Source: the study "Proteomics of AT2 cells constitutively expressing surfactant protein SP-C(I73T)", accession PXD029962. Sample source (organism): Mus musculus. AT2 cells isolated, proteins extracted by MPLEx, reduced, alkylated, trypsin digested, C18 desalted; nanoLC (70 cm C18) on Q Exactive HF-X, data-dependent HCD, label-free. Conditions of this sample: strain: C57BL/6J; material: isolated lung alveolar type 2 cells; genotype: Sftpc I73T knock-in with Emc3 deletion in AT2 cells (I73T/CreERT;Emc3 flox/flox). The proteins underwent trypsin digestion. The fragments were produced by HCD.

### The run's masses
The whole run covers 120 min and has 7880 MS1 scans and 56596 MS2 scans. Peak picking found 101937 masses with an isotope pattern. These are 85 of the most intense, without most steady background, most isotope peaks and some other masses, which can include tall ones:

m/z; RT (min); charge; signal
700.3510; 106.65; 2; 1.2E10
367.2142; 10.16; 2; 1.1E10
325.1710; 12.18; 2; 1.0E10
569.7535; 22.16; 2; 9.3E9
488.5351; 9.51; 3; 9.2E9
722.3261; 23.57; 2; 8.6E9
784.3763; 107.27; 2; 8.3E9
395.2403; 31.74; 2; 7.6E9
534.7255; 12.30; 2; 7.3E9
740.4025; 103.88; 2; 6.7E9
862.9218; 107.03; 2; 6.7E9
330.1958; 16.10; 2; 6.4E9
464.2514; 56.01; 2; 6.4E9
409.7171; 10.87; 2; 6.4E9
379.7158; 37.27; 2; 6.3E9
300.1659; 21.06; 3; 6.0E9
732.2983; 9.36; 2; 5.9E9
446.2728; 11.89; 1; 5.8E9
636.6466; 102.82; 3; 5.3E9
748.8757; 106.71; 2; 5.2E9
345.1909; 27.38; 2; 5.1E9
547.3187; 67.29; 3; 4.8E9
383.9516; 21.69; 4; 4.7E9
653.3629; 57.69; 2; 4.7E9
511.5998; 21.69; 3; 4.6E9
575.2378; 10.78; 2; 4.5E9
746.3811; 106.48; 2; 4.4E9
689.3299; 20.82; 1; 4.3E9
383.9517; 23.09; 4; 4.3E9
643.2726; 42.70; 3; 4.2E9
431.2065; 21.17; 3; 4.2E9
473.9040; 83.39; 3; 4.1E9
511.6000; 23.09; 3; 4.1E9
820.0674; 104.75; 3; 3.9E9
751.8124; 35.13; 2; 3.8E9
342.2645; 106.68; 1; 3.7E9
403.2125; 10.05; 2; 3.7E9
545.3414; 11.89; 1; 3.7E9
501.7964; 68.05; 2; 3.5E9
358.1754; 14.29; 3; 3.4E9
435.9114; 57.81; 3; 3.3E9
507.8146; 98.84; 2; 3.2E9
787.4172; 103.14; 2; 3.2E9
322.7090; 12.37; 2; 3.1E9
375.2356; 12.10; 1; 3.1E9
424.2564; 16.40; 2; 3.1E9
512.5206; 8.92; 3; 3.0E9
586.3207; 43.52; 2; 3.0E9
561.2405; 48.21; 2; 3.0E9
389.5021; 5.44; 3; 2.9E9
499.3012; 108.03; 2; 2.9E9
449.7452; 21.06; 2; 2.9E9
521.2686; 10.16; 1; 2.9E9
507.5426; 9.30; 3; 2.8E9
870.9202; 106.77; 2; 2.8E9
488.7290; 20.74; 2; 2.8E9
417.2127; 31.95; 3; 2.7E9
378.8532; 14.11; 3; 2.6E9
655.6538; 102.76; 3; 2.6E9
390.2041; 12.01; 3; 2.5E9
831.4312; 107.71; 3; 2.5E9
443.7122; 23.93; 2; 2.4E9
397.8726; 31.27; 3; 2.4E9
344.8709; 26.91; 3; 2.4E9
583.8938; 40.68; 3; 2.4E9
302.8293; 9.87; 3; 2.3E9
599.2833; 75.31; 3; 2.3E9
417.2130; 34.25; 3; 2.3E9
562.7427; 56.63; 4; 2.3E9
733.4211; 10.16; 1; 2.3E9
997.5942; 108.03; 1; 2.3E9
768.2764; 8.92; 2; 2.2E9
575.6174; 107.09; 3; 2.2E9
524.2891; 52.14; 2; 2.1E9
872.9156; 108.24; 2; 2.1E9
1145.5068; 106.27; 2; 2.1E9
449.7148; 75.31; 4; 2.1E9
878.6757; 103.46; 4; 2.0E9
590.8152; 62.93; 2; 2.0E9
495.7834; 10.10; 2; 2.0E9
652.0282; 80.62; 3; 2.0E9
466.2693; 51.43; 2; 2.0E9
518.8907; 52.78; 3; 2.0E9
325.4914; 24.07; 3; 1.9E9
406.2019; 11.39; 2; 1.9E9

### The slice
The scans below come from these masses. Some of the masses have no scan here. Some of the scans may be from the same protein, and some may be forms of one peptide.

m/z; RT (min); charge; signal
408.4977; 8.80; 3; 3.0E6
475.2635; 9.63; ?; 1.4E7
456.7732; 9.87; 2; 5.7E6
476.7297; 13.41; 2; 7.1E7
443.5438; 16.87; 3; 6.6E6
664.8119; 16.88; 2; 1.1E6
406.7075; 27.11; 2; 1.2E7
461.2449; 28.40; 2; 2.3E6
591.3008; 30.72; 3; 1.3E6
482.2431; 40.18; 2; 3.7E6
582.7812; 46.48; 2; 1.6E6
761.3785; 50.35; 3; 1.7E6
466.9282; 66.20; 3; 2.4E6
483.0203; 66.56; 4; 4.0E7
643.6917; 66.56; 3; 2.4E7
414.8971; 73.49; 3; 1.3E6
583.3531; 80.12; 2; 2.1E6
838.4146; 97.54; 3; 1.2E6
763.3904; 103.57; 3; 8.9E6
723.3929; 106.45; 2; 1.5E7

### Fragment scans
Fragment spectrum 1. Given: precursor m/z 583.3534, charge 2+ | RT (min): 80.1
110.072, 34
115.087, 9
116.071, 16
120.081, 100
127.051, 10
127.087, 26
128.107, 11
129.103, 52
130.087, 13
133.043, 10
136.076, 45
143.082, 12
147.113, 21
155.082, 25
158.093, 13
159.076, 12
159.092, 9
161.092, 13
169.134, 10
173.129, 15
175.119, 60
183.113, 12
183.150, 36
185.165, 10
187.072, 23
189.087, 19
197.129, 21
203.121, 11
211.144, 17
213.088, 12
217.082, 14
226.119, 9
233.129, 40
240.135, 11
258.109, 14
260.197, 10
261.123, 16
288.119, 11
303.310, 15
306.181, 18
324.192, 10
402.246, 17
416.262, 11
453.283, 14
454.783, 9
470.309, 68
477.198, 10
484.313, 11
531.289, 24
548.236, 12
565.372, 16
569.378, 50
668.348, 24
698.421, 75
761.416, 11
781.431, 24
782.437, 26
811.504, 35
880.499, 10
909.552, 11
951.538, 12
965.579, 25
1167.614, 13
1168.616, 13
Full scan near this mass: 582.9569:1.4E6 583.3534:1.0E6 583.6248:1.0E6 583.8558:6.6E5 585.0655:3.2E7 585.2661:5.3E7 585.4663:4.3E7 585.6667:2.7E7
Rank 1: VTGPIEVPVVR, 99%
Assigned peaks: 158.093 -> y1-NH3, 173.129 -> a2, 175.119 -> y1, 183.113 -> b2-H2O, 240.135 -> b3-H2O, 453.283 -> y4-NH3, 454.783 -> y8++, 470.309 -> y4, 569.378 -> y5, 698.421 -> y6, 811.504 -> y7, 965.579 -> y9

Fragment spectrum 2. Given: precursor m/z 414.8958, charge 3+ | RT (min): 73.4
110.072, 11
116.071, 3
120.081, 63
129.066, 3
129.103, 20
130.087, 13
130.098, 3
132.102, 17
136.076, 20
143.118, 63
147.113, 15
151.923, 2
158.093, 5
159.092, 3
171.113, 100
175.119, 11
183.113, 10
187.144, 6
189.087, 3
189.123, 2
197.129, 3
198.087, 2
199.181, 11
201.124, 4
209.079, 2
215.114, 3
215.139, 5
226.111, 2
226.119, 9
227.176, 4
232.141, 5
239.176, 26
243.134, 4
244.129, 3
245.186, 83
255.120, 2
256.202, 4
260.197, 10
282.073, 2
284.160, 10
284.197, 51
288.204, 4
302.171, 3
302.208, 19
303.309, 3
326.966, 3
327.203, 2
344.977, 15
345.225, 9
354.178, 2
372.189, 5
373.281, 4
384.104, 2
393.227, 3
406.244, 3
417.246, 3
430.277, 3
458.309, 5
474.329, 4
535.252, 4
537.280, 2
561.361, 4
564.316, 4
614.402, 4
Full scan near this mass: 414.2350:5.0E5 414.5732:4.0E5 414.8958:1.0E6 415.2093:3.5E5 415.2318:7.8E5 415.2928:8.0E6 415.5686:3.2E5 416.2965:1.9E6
Rank 1: DKQYFSTLIK, 99%
Assigned peaks: 120.081 -> imm(F), 129.103 -> y1-H2O, 130.087 -> y1-NH3, 136.076 -> imm(Y), 147.113 -> y1, 187.144 -> y3++, 226.119 -> b2-H2O, 244.129 -> b2, 260.197 -> y2, 284.160 -> int(STL-H2O), 302.171 -> int(STL), 354.178 -> b3-H2O, 372.189 -> b3, 373.281 -> y3, 474.329 -> y4, 535.252 -> b4, 561.361 -> y5

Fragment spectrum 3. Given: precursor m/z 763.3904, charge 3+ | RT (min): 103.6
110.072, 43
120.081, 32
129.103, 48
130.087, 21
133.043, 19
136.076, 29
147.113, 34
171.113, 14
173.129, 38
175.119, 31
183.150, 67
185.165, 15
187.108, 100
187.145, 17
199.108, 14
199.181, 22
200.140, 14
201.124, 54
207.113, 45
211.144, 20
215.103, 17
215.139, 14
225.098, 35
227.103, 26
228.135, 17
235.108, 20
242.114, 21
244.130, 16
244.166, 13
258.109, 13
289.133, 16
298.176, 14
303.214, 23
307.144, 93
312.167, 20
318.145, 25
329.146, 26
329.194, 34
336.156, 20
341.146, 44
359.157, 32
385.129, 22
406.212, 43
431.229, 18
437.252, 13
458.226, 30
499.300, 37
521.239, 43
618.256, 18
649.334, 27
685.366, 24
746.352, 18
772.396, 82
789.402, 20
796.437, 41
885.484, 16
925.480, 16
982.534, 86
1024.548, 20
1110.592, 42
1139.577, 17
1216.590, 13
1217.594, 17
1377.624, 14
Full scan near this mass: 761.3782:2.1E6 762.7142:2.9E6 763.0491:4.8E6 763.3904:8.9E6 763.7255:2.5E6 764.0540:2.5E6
Rank 1: SFTLASSENQLGAPISGEGLPGR, 90%
Assigned peaks: 120.081 -> imm(F), 175.119 -> y1, 207.113 -> a2, 235.108 -> b2, 298.176 -> int(PIS), 312.167 -> y3-NH3, 318.145 -> b3-H2O, 329.194 -> y3, 336.156 -> b3, 431.229 -> b4-H2O, 499.300 -> y5, 685.366 -> y7, 772.396 -> y8, 789.402 -> y16-NH3++, 885.484 -> y9, 982.534 -> y10, 1110.592 -> y12

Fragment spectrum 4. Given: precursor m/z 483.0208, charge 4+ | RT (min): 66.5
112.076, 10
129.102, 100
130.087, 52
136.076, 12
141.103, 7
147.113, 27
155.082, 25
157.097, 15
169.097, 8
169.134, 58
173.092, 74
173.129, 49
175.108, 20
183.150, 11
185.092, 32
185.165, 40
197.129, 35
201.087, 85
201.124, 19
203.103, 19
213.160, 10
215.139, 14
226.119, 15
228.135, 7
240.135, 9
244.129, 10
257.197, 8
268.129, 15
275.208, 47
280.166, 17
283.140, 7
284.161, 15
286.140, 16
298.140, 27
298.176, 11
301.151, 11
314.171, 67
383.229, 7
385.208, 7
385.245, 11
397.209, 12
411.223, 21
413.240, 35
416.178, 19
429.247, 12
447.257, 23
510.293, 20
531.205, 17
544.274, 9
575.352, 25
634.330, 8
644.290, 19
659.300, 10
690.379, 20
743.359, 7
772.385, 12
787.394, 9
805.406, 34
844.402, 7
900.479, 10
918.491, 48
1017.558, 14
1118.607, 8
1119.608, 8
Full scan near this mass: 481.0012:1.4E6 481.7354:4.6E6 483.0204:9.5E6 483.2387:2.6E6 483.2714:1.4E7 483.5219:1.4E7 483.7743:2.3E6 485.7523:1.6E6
Rank 1: AEIVPVTTTVLDDKGDKK, 99%
Assigned peaks: 129.102 -> y1-H2O, 130.087 -> y1-NH3, 147.113 -> y1, 169.134 -> int(VP-CO), 173.092 -> a2, 173.129 -> int(VT-CO), 175.108 -> int(TT-CO), 185.092 -> int(TT-H2O), 185.165 -> int(IV-CO), 197.129 -> int(VP), 201.087 -> b2, 201.124 -> int(VT), 203.103 -> int(TT), 213.160 -> int(IV), 244.129 -> int(DK), 257.197 -> y2-H2O, 275.208 -> y2, 280.166 -> int(PVT-H2O), 298.176 -> int(PVT), 301.151 -> int(DKG), 314.171 -> b3, 385.245 -> a4, 413.240 -> b4, 416.178 -> int(DDKG), 429.247 -> y4-H2O, 447.257 -> y4, 510.293 -> b5, 575.352 -> y5, 690.379 -> y6, 787.394 -> y7-H2O, 805.406 -> y7, 900.479 -> y8-H2O, 918.491 -> y8, 1017.558 -> y9, 1118.607 -> y10, 1119.608 -> y10 M+1

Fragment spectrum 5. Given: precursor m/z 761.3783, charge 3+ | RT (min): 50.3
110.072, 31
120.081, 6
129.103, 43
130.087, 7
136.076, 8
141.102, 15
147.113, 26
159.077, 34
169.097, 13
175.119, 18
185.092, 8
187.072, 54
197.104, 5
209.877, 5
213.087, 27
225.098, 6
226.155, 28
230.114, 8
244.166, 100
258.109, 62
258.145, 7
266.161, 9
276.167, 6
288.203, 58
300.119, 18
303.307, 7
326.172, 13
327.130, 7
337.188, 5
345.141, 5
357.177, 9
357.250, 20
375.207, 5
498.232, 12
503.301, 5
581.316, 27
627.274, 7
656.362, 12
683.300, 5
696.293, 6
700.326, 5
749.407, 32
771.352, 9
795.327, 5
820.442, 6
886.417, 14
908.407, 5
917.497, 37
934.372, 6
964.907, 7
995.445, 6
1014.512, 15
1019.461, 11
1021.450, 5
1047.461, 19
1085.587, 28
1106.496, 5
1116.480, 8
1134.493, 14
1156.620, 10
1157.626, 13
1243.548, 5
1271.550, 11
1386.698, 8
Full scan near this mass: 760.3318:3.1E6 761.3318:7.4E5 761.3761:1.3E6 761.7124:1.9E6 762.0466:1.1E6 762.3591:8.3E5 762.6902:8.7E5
Rank 1: DAAVSPDLGAGGDAPAPAPAPAHTR, 90%
Assigned peaks: 110.072 -> imm(H), 159.077 -> a2, 175.119 -> y1, 187.072 -> b2, 230.114 -> a3, 258.109 -> b3, 258.145 -> int(AVS), 276.167 -> y2, 300.119 -> int(SPD), 326.172 -> int(PDL), 337.188 -> int(APAP), 357.177 -> b4, 375.207 -> y7++, 581.316 -> y5, 749.407 -> y7, 820.442 -> y8, 917.497 -> y9, 1085.587 -> y11, 1156.620 -> y12, 1157.626 -> y12 M+1

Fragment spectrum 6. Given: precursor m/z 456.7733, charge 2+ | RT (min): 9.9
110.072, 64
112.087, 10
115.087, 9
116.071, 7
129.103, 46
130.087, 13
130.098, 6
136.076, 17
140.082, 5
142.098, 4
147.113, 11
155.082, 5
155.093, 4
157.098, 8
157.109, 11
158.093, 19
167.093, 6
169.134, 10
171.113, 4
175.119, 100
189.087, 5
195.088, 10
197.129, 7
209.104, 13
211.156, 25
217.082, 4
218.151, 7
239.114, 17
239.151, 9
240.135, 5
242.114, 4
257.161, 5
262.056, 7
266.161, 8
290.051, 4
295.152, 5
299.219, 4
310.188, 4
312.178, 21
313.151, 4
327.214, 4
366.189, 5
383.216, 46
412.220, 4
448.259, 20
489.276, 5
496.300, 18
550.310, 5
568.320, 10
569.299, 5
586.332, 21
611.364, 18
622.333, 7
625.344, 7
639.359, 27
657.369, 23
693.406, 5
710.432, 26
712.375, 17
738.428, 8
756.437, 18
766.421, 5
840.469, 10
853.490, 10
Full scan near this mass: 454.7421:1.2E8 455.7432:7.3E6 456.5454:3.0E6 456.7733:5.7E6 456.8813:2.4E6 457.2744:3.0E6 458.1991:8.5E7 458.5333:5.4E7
Rank 1: RVAPGSAVR, 99%
Assigned peaks: 112.087 -> imm(R-NH3), 157.109 -> y1-H2O, 158.093 -> y1-NH3, 175.119 -> y1, 239.151 -> b2-NH3, 242.114 -> int(PGS), 257.161 -> y2-NH3, 299.219 -> a3, 310.188 -> b3-NH3, 313.151 -> int(APGS), 327.214 -> b3, 412.220 -> int(PGSAV), 448.259 -> prec-NH3++, 489.276 -> y5, 550.310 -> b6-H2O, 568.320 -> b6, 586.332 -> y6, 611.364 -> a7, 622.333 -> b7-NH3, 639.359 -> b7, 657.369 -> y7, 710.432 -> a8, 738.428 -> b8, 756.437 -> y8

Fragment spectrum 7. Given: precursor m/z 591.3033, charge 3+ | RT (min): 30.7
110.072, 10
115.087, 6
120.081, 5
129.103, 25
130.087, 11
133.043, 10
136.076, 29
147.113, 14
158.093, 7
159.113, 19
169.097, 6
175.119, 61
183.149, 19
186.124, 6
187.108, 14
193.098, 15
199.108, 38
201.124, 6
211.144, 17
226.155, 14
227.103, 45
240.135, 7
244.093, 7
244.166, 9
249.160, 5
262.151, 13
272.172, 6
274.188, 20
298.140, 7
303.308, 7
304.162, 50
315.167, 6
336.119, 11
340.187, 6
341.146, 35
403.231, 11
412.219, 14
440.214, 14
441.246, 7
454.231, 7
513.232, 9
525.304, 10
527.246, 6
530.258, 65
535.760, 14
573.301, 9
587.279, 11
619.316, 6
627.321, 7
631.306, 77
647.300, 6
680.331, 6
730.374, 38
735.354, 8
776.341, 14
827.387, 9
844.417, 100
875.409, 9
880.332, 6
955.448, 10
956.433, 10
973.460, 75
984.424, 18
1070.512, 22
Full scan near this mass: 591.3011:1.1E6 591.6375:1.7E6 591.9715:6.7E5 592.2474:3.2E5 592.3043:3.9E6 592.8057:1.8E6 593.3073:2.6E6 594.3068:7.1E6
Rank 1: VSVQGGSGPKVEEDEVR, 90%
Assigned peaks: 158.093 -> y1-NH3, 159.113 -> a2, 169.097 -> b2-H2O, 175.119 -> y1, 187.108 -> b2, 274.188 -> y2, 403.231 -> y3, 454.231 -> b5-NH3, 647.300 -> y5, 735.354 -> y14-NH3++, 776.341 -> y6, 875.409 -> y7

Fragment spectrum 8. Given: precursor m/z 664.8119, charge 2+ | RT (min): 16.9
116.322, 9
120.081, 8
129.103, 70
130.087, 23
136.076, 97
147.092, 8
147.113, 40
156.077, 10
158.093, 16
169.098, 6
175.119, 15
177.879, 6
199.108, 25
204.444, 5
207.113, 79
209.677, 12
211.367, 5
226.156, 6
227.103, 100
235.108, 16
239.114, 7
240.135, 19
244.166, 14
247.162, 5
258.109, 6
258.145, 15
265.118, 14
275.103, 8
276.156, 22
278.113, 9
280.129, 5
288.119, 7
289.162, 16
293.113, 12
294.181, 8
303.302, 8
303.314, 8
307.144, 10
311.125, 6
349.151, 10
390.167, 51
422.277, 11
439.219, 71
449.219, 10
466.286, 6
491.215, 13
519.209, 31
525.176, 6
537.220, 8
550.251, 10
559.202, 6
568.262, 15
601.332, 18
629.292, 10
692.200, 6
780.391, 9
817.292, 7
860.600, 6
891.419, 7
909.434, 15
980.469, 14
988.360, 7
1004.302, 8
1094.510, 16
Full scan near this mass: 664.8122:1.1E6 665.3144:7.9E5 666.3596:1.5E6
Rank 1: AYNAEDNEKFK, 99%
Assigned peaks: 120.081 -> imm(F), 129.103 -> y1-H2O, 130.087 -> y1-NH3, 136.076 -> imm(Y), 147.113 -> y1, 207.113 -> a2, 235.108 -> b2, 294.181 -> y2, 349.151 -> b3, 422.277 -> y3, 629.292 -> y10++, 780.391 -> y6, 891.419 -> y7-H2O, 909.434 -> y7, 980.469 -> y8, 1094.510 -> y9

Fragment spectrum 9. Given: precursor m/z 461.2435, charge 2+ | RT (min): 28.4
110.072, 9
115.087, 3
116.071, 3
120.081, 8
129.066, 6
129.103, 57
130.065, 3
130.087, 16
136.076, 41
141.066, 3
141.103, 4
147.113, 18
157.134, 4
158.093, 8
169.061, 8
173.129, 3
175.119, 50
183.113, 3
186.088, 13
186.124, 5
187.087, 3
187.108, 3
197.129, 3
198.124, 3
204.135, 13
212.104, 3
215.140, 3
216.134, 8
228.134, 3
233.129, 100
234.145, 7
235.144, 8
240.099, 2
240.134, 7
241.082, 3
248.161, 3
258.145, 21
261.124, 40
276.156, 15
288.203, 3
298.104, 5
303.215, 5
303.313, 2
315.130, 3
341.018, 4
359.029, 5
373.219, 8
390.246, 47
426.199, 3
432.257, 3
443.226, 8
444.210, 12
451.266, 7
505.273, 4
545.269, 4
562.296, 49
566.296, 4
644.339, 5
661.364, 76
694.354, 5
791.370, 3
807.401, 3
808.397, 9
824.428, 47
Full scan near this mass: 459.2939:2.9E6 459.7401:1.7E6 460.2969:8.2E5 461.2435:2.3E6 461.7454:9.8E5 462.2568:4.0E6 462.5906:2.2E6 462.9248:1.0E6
Rank 1: PYVGDSKR, 99%
Assigned peaks: 136.076 -> imm(Y), 158.093 -> y1-NH3, 175.119 -> y1, 198.124 -> int(SK-H2O), 216.134 -> int(SK), 233.129 -> a2, 261.124 -> b2, 303.215 -> y2, 373.219 -> y3-NH3, 390.246 -> y3, 505.273 -> y4, 545.269 -> y5-NH3, 562.296 -> y5, 644.339 -> y6-NH3, 661.364 -> y6, 807.401 -> y7-NH3, 824.428 -> y7

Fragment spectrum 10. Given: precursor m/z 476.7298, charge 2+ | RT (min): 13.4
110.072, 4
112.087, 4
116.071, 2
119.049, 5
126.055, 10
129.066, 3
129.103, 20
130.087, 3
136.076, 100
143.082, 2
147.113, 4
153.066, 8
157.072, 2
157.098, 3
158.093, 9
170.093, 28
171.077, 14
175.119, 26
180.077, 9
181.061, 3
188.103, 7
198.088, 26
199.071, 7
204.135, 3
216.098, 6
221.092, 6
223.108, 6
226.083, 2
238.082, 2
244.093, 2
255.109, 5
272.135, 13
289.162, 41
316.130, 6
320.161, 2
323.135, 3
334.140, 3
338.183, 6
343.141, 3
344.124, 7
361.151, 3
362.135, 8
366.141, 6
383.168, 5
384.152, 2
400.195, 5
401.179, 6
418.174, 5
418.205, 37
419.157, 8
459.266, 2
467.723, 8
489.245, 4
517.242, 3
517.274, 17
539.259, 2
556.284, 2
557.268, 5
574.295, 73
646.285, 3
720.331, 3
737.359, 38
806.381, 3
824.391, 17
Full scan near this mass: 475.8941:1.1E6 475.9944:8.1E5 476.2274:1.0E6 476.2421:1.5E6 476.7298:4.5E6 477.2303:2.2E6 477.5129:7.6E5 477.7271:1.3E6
Rank 1: QSYGVENR, 99%
Assigned peaks: 112.087 -> imm(R-NH3), 129.103 -> int(GV-CO), 136.076 -> imm(Y), 157.098 -> int(GV), 158.093 -> y1-NH3, 175.119 -> y1, 188.103 -> a2, 198.088 -> b2-H2O, 199.071 -> b2-NH3, 216.098 -> b2, 221.092 -> int(YG), 226.083 -> int(EN-H2O), 244.093 -> int(EN), 272.135 -> y2-NH3, 289.162 -> y2, 320.161 -> int(YGV), 361.151 -> b3-H2O, 362.135 -> b3-NH3, 400.195 -> y3-H2O, 401.179 -> y3-NH3, 418.174 -> b4-H2O, 418.205 -> y3, 419.157 -> b4-NH3, 467.723 -> prec-H2O++, 517.242 -> b5-H2O, 517.274 -> y4, 556.284 -> y5-H2O, 557.268 -> y5-NH3, 574.295 -> y5, 646.285 -> b6-H2O, 720.331 -> y6-NH3, 737.359 -> y6, 806.381 -> y7-H2O, 824.391 -> y7

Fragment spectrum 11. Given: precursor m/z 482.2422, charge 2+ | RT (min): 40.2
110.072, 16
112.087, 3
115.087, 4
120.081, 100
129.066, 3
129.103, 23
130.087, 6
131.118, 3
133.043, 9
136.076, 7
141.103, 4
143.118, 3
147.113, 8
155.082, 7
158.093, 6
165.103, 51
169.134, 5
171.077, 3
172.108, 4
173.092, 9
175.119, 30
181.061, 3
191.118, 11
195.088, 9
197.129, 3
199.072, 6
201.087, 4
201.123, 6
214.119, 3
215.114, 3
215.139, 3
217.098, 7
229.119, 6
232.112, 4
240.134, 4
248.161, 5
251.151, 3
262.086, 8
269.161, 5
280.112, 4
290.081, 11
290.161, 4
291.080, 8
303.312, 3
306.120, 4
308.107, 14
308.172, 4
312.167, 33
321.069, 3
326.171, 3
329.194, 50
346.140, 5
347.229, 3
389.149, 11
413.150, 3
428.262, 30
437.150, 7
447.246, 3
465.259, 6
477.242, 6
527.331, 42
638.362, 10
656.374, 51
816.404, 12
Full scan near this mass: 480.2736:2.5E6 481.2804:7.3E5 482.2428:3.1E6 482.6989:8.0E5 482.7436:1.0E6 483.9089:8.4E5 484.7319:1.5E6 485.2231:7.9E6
Rank 1: FC[Carbamidomethyl]EVVPGR, 99%
Assigned peaks: 112.087 -> imm(R-NH3), 120.081 -> imm(F), 133.043 -> imm(C(cam)), 155.082 -> int(PG), 158.093 -> y1-NH3, 169.134 -> int(VP-CO), 175.119 -> y1, 197.129 -> int(VP), 201.123 -> int(EV-CO), 215.114 -> y2-NH3, 229.119 -> int(EV), 262.086 -> int(C[Carbamidomethyl]E-CO), 280.112 -> a2, 290.081 -> int(C[Carbamidomethyl]E), 308.107 -> b2, 312.167 -> y3-NH3, 329.194 -> y3, 389.149 -> int(C[Carbamidomethyl]EV), 428.262 -> y4, 437.150 -> b3, 527.331 -> y5, 638.362 -> y6-H2O, 656.374 -> y6, 816.404 -> y7

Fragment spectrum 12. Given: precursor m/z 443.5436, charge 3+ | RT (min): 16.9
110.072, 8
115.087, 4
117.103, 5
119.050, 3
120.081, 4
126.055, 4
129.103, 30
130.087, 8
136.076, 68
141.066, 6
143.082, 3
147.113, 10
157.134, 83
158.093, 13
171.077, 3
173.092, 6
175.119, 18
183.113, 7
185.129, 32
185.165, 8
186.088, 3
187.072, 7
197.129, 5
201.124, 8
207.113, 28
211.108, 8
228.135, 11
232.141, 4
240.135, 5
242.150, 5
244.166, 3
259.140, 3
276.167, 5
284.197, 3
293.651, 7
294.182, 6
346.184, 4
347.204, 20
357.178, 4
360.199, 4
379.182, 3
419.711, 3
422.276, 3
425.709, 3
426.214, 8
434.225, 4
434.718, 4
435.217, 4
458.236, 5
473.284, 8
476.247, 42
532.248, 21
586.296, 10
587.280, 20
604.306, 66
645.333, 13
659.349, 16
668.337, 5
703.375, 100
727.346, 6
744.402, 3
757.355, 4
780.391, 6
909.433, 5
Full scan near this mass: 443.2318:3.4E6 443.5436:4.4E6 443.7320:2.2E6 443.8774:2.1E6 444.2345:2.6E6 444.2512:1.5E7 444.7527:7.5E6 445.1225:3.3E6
The same neutral mass as scan 8, at another charge and at about the same time. Recurring here: scan 8's y1, y2, y3, y6 and y7.
Rank 1: AYNAEDNEKFK, 99%
Assigned peaks: 120.081 -> imm(F), 129.103 -> y1-H2O, 130.087 -> y1-NH3, 136.076 -> imm(Y), 147.113 -> y1, 207.113 -> a2, 276.167 -> y4++, 294.182 -> y2, 422.276 -> y3, 780.391 -> y6, 909.433 -> y7

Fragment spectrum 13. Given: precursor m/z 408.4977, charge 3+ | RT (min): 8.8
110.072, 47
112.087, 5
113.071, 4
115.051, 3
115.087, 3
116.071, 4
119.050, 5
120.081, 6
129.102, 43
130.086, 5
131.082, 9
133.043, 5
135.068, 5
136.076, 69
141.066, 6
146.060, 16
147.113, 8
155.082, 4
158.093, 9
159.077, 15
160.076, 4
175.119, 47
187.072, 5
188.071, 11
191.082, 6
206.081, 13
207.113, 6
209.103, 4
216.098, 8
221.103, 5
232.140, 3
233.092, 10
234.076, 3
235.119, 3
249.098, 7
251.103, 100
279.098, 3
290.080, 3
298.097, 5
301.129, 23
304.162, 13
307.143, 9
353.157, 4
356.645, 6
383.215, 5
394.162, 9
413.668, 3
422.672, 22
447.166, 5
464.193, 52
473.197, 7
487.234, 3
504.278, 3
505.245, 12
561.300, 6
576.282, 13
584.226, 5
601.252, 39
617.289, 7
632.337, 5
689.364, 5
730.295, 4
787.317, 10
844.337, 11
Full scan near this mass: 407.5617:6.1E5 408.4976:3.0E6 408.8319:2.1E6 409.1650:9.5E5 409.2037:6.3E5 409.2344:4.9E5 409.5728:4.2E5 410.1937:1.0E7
Rank 1: DYTGGEHC[Carbamidomethyl]ER, 99%
Assigned peaks: 110.072 -> imm(H), 112.087 -> imm(R-NH3), 115.051 -> int(GG), 131.082 -> int(TG-CO), 133.043 -> imm(C(cam)), 136.076 -> imm(Y), 141.066 -> int(TG-H2O), 158.093 -> y1-NH3, 159.077 -> int(TG), 175.119 -> y1, 187.072 -> int(GE), 216.098 -> int(TGG), 251.103 -> a2, 279.098 -> b2, 290.080 -> int(C[Carbamidomethyl]E), 298.097 -> int(HC[Carbamidomethyl]), 301.129 -> y4++, 304.162 -> y2, 356.645 -> y5-H2O++, 394.162 -> y6++, 413.668 -> y7-H2O++, 422.672 -> y7++, 447.166 -> y3-NH3, 464.193 -> y3, 473.197 -> y8++, 584.226 -> y4-NH3, 601.252 -> y4, 730.295 -> y5, 787.317 -> y6, 844.337 -> y7

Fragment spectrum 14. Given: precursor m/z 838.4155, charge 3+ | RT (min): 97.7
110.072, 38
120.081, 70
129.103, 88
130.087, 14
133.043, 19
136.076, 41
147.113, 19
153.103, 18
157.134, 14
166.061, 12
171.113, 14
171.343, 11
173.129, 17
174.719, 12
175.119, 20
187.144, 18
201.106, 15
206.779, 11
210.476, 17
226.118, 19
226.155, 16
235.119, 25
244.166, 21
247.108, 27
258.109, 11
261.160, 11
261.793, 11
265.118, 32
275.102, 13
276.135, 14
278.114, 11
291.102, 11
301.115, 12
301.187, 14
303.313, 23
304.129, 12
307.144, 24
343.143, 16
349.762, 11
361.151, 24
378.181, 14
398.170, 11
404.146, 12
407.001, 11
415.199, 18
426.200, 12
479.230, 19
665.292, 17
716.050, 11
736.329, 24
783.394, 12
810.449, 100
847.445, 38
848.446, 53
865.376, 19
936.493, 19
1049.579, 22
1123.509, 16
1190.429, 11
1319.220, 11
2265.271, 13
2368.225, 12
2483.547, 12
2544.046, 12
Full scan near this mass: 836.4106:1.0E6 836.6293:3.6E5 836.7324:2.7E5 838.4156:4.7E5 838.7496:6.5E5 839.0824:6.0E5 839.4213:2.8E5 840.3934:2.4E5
Rank 1: LFNYNK[Carbamidomethyl]VLPMNTGVEAGETAC[Carbamidomethyl]K, 25%; alternatively [Carbamidomethyl]-LFNYNKVLPMNTGVEAGETAC[Carbamidomethyl]K, 10%
Assigned peaks for the leading candidate: 120.081 -> imm(F), 129.103 -> y1-H2O, 130.087 -> y1-NH3, 133.043 -> imm(C(cam)), 136.076 -> imm(Y), 147.113 -> y1, 258.109 -> int(EAG), 261.160 -> b2, 307.144 -> y2, 343.143 -> int(PMN), 361.151 -> y3-NH3, 378.181 -> y3, 479.230 -> y4, 665.292 -> y6, 736.329 -> y7, 865.376 -> y8, 936.493 -> b7, 1049.579 -> b8

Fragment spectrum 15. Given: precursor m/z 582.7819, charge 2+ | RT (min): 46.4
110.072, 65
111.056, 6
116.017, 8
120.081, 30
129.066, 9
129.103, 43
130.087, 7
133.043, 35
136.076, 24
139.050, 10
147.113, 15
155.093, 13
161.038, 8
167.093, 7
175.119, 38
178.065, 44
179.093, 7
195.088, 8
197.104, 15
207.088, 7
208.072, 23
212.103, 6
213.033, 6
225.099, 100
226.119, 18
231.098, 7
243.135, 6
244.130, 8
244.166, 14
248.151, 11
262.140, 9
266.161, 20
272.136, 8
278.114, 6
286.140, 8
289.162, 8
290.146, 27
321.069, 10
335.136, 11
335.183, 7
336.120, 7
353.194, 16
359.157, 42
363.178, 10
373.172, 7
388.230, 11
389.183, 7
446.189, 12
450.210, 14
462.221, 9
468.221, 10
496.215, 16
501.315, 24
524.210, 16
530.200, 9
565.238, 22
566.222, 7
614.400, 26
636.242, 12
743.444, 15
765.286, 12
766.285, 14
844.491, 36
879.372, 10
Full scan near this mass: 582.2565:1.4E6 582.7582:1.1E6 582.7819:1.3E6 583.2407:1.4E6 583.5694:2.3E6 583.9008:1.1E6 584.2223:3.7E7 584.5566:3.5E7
Rank 1: C[Carbamidomethyl]C[Carbamidomethyl]TELLVNR, 75%
Assigned peaks: 133.043 -> a1, 175.119 -> y1, 272.136 -> y2-NH3, 289.162 -> y2, 321.069 -> b2, 388.230 -> y3, 501.315 -> y4, 614.400 -> y5, 743.444 -> y6, 844.491 -> y7

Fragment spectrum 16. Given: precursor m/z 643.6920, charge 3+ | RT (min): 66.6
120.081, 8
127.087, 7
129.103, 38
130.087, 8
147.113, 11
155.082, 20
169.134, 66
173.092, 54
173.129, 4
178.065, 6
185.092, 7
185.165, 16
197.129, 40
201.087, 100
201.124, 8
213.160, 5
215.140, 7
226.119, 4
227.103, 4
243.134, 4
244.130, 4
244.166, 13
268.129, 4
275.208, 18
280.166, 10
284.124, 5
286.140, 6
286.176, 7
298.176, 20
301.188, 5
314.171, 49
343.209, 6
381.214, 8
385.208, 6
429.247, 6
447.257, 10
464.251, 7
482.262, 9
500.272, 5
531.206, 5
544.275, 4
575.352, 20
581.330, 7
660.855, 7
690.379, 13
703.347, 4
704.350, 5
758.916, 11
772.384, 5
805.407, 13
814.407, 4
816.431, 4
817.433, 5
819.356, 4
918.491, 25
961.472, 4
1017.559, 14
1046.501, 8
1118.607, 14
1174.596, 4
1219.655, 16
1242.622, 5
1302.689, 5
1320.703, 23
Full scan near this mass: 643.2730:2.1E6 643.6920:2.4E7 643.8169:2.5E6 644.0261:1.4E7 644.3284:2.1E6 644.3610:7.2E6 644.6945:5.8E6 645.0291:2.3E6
The same neutral mass as scan 4, in a different charge state and at about the same time. Recurring here: that scan's y2, y4, y5, y6, y7, y8, y9 and y10.
Rank 1: AEIVPVTTTVLDDKGDKK, 99%
Assigned peaks: 129.103 -> y1-H2O, 130.087 -> y1-NH3, 147.113 -> y1, 169.134 -> int(VP-CO), 173.092 -> a2, 173.129 -> int(VT-CO), 185.165 -> int(IV-CO), 197.129 -> int(VP), 201.087 -> b2, 201.124 -> int(VT), 213.160 -> int(IV), 215.140 -> int(EI-CO), 243.134 -> int(EI), 244.130 -> int(DK), 275.208 -> y2, 280.166 -> int(PVT-H2O), 286.176 -> a3, 298.176 -> int(PVT), 314.171 -> b3, 429.247 -> y4-H2O, 447.257 -> y4, 500.272 -> int(PVTTT), 575.352 -> y5, 660.855 -> y12++, 690.379 -> y6, 758.916 -> y14++, 805.407 -> y7, 918.491 -> y8, 1017.559 -> y9, 1118.607 -> y10, 1219.655 -> y11, 1302.689 -> y12-H2O, 1320.703 -> y12

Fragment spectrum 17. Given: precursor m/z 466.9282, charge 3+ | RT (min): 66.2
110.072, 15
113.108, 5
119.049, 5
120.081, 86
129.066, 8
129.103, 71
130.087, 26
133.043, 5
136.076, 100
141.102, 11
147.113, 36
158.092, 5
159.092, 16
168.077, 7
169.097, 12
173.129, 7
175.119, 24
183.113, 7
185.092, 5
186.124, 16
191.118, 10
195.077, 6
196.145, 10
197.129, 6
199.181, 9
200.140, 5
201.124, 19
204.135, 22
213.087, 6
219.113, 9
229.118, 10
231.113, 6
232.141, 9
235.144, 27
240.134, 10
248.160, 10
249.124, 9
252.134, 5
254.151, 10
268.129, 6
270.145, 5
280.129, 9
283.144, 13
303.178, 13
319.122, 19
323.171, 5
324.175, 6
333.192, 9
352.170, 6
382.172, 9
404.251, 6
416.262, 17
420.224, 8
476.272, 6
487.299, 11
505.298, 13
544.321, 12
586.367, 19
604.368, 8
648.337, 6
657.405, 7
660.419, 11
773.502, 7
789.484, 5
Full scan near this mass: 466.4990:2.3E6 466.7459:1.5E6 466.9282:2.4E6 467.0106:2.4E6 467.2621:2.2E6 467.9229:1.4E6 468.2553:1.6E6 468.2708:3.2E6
Rank 1: VYFAEK[Carbamidomethyl]VTSLGK, 70%; alternatively [Carbamidomethyl]-VYFAEKVTSLGK, 20%
Assigned peaks for the leading candidate: 120.081 -> imm(F), 129.103 -> y1-H2O, 130.087 -> y1-NH3, 136.076 -> imm(Y), 147.113 -> y1, 186.124 -> y2-H2O, 204.135 -> y2, 235.144 -> a2, 404.251 -> y4, 505.298 -> y5, 604.368 -> y6, 789.484 -> y7

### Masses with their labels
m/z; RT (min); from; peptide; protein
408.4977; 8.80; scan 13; DYTGGEHC[Carbamidomethyl]ER; Lamb2
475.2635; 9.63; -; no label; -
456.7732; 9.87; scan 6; RVAPGSAVR; Pi4k2b
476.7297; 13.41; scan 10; QSYGVENR; Gprc5a
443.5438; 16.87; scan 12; AYNAEDNEKFK; Czib
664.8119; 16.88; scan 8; AYNAEDNEKFK; Czib
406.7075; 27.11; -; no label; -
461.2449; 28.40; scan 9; PYVGDSKR; Isyna1
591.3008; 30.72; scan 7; VSVQGGSGPKVEEDEVR; Dgat1
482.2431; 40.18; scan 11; FC[Carbamidomethyl]EVVPGR; Isyna1
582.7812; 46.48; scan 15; C[Carbamidomethyl]C[Carbamidomethyl]TELLVNR (uncertain); -
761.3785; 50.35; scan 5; DAAVSPDLGAGGDAPAPAPAPAHTR; Dgat1
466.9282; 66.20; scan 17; VYFAEK[Carbamidomethyl]VTSLGK (site uncertain); Crip2
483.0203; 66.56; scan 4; AEIVPVTTTVLDDKGDKK; Acaa1a
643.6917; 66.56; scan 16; AEIVPVTTTVLDDKGDKK; Acaa1a
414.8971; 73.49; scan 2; DKQYFSTLIK; Chi3l1
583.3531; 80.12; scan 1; VTGPIEVPVVR; Crip2
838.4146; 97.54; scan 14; LFNYNK[Carbamidomethyl]VLPMNTGVEAGETAC[Carbamidomethyl]K (only a guess); Oat, if the peptide is right
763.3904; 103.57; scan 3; SFTLASSENQLGAPISGEGLPGR; Chi3l1
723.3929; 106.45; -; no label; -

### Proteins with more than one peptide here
- Scans 1 and 17: 2 peptides of Cysteine-rich protein 2 (Crip2, Q9DCT8). These scans cover residues 87-97 and 133-144 of its 208 residues.
- Scans 2 and 3: 2 peptides of Chitinase-3-like protein 1 (Chi3l1, Q61362). These scans cover residues 155-164 and 273-295 of its 389 residues.
- Scans 5 and 7: 2 peptides of Diacylglycerol O-acyltransferase 1 (Dgat1, Q9Z2A7). These scans cover residues 19-60 of its 498 residues.
- Scans 9 and 11: 2 peptides of Inositol-3-phosphate synthase 1 (Isyna1, Q9JHU9). These scans cover residues 234-241 and 387-394 of its 557 residues.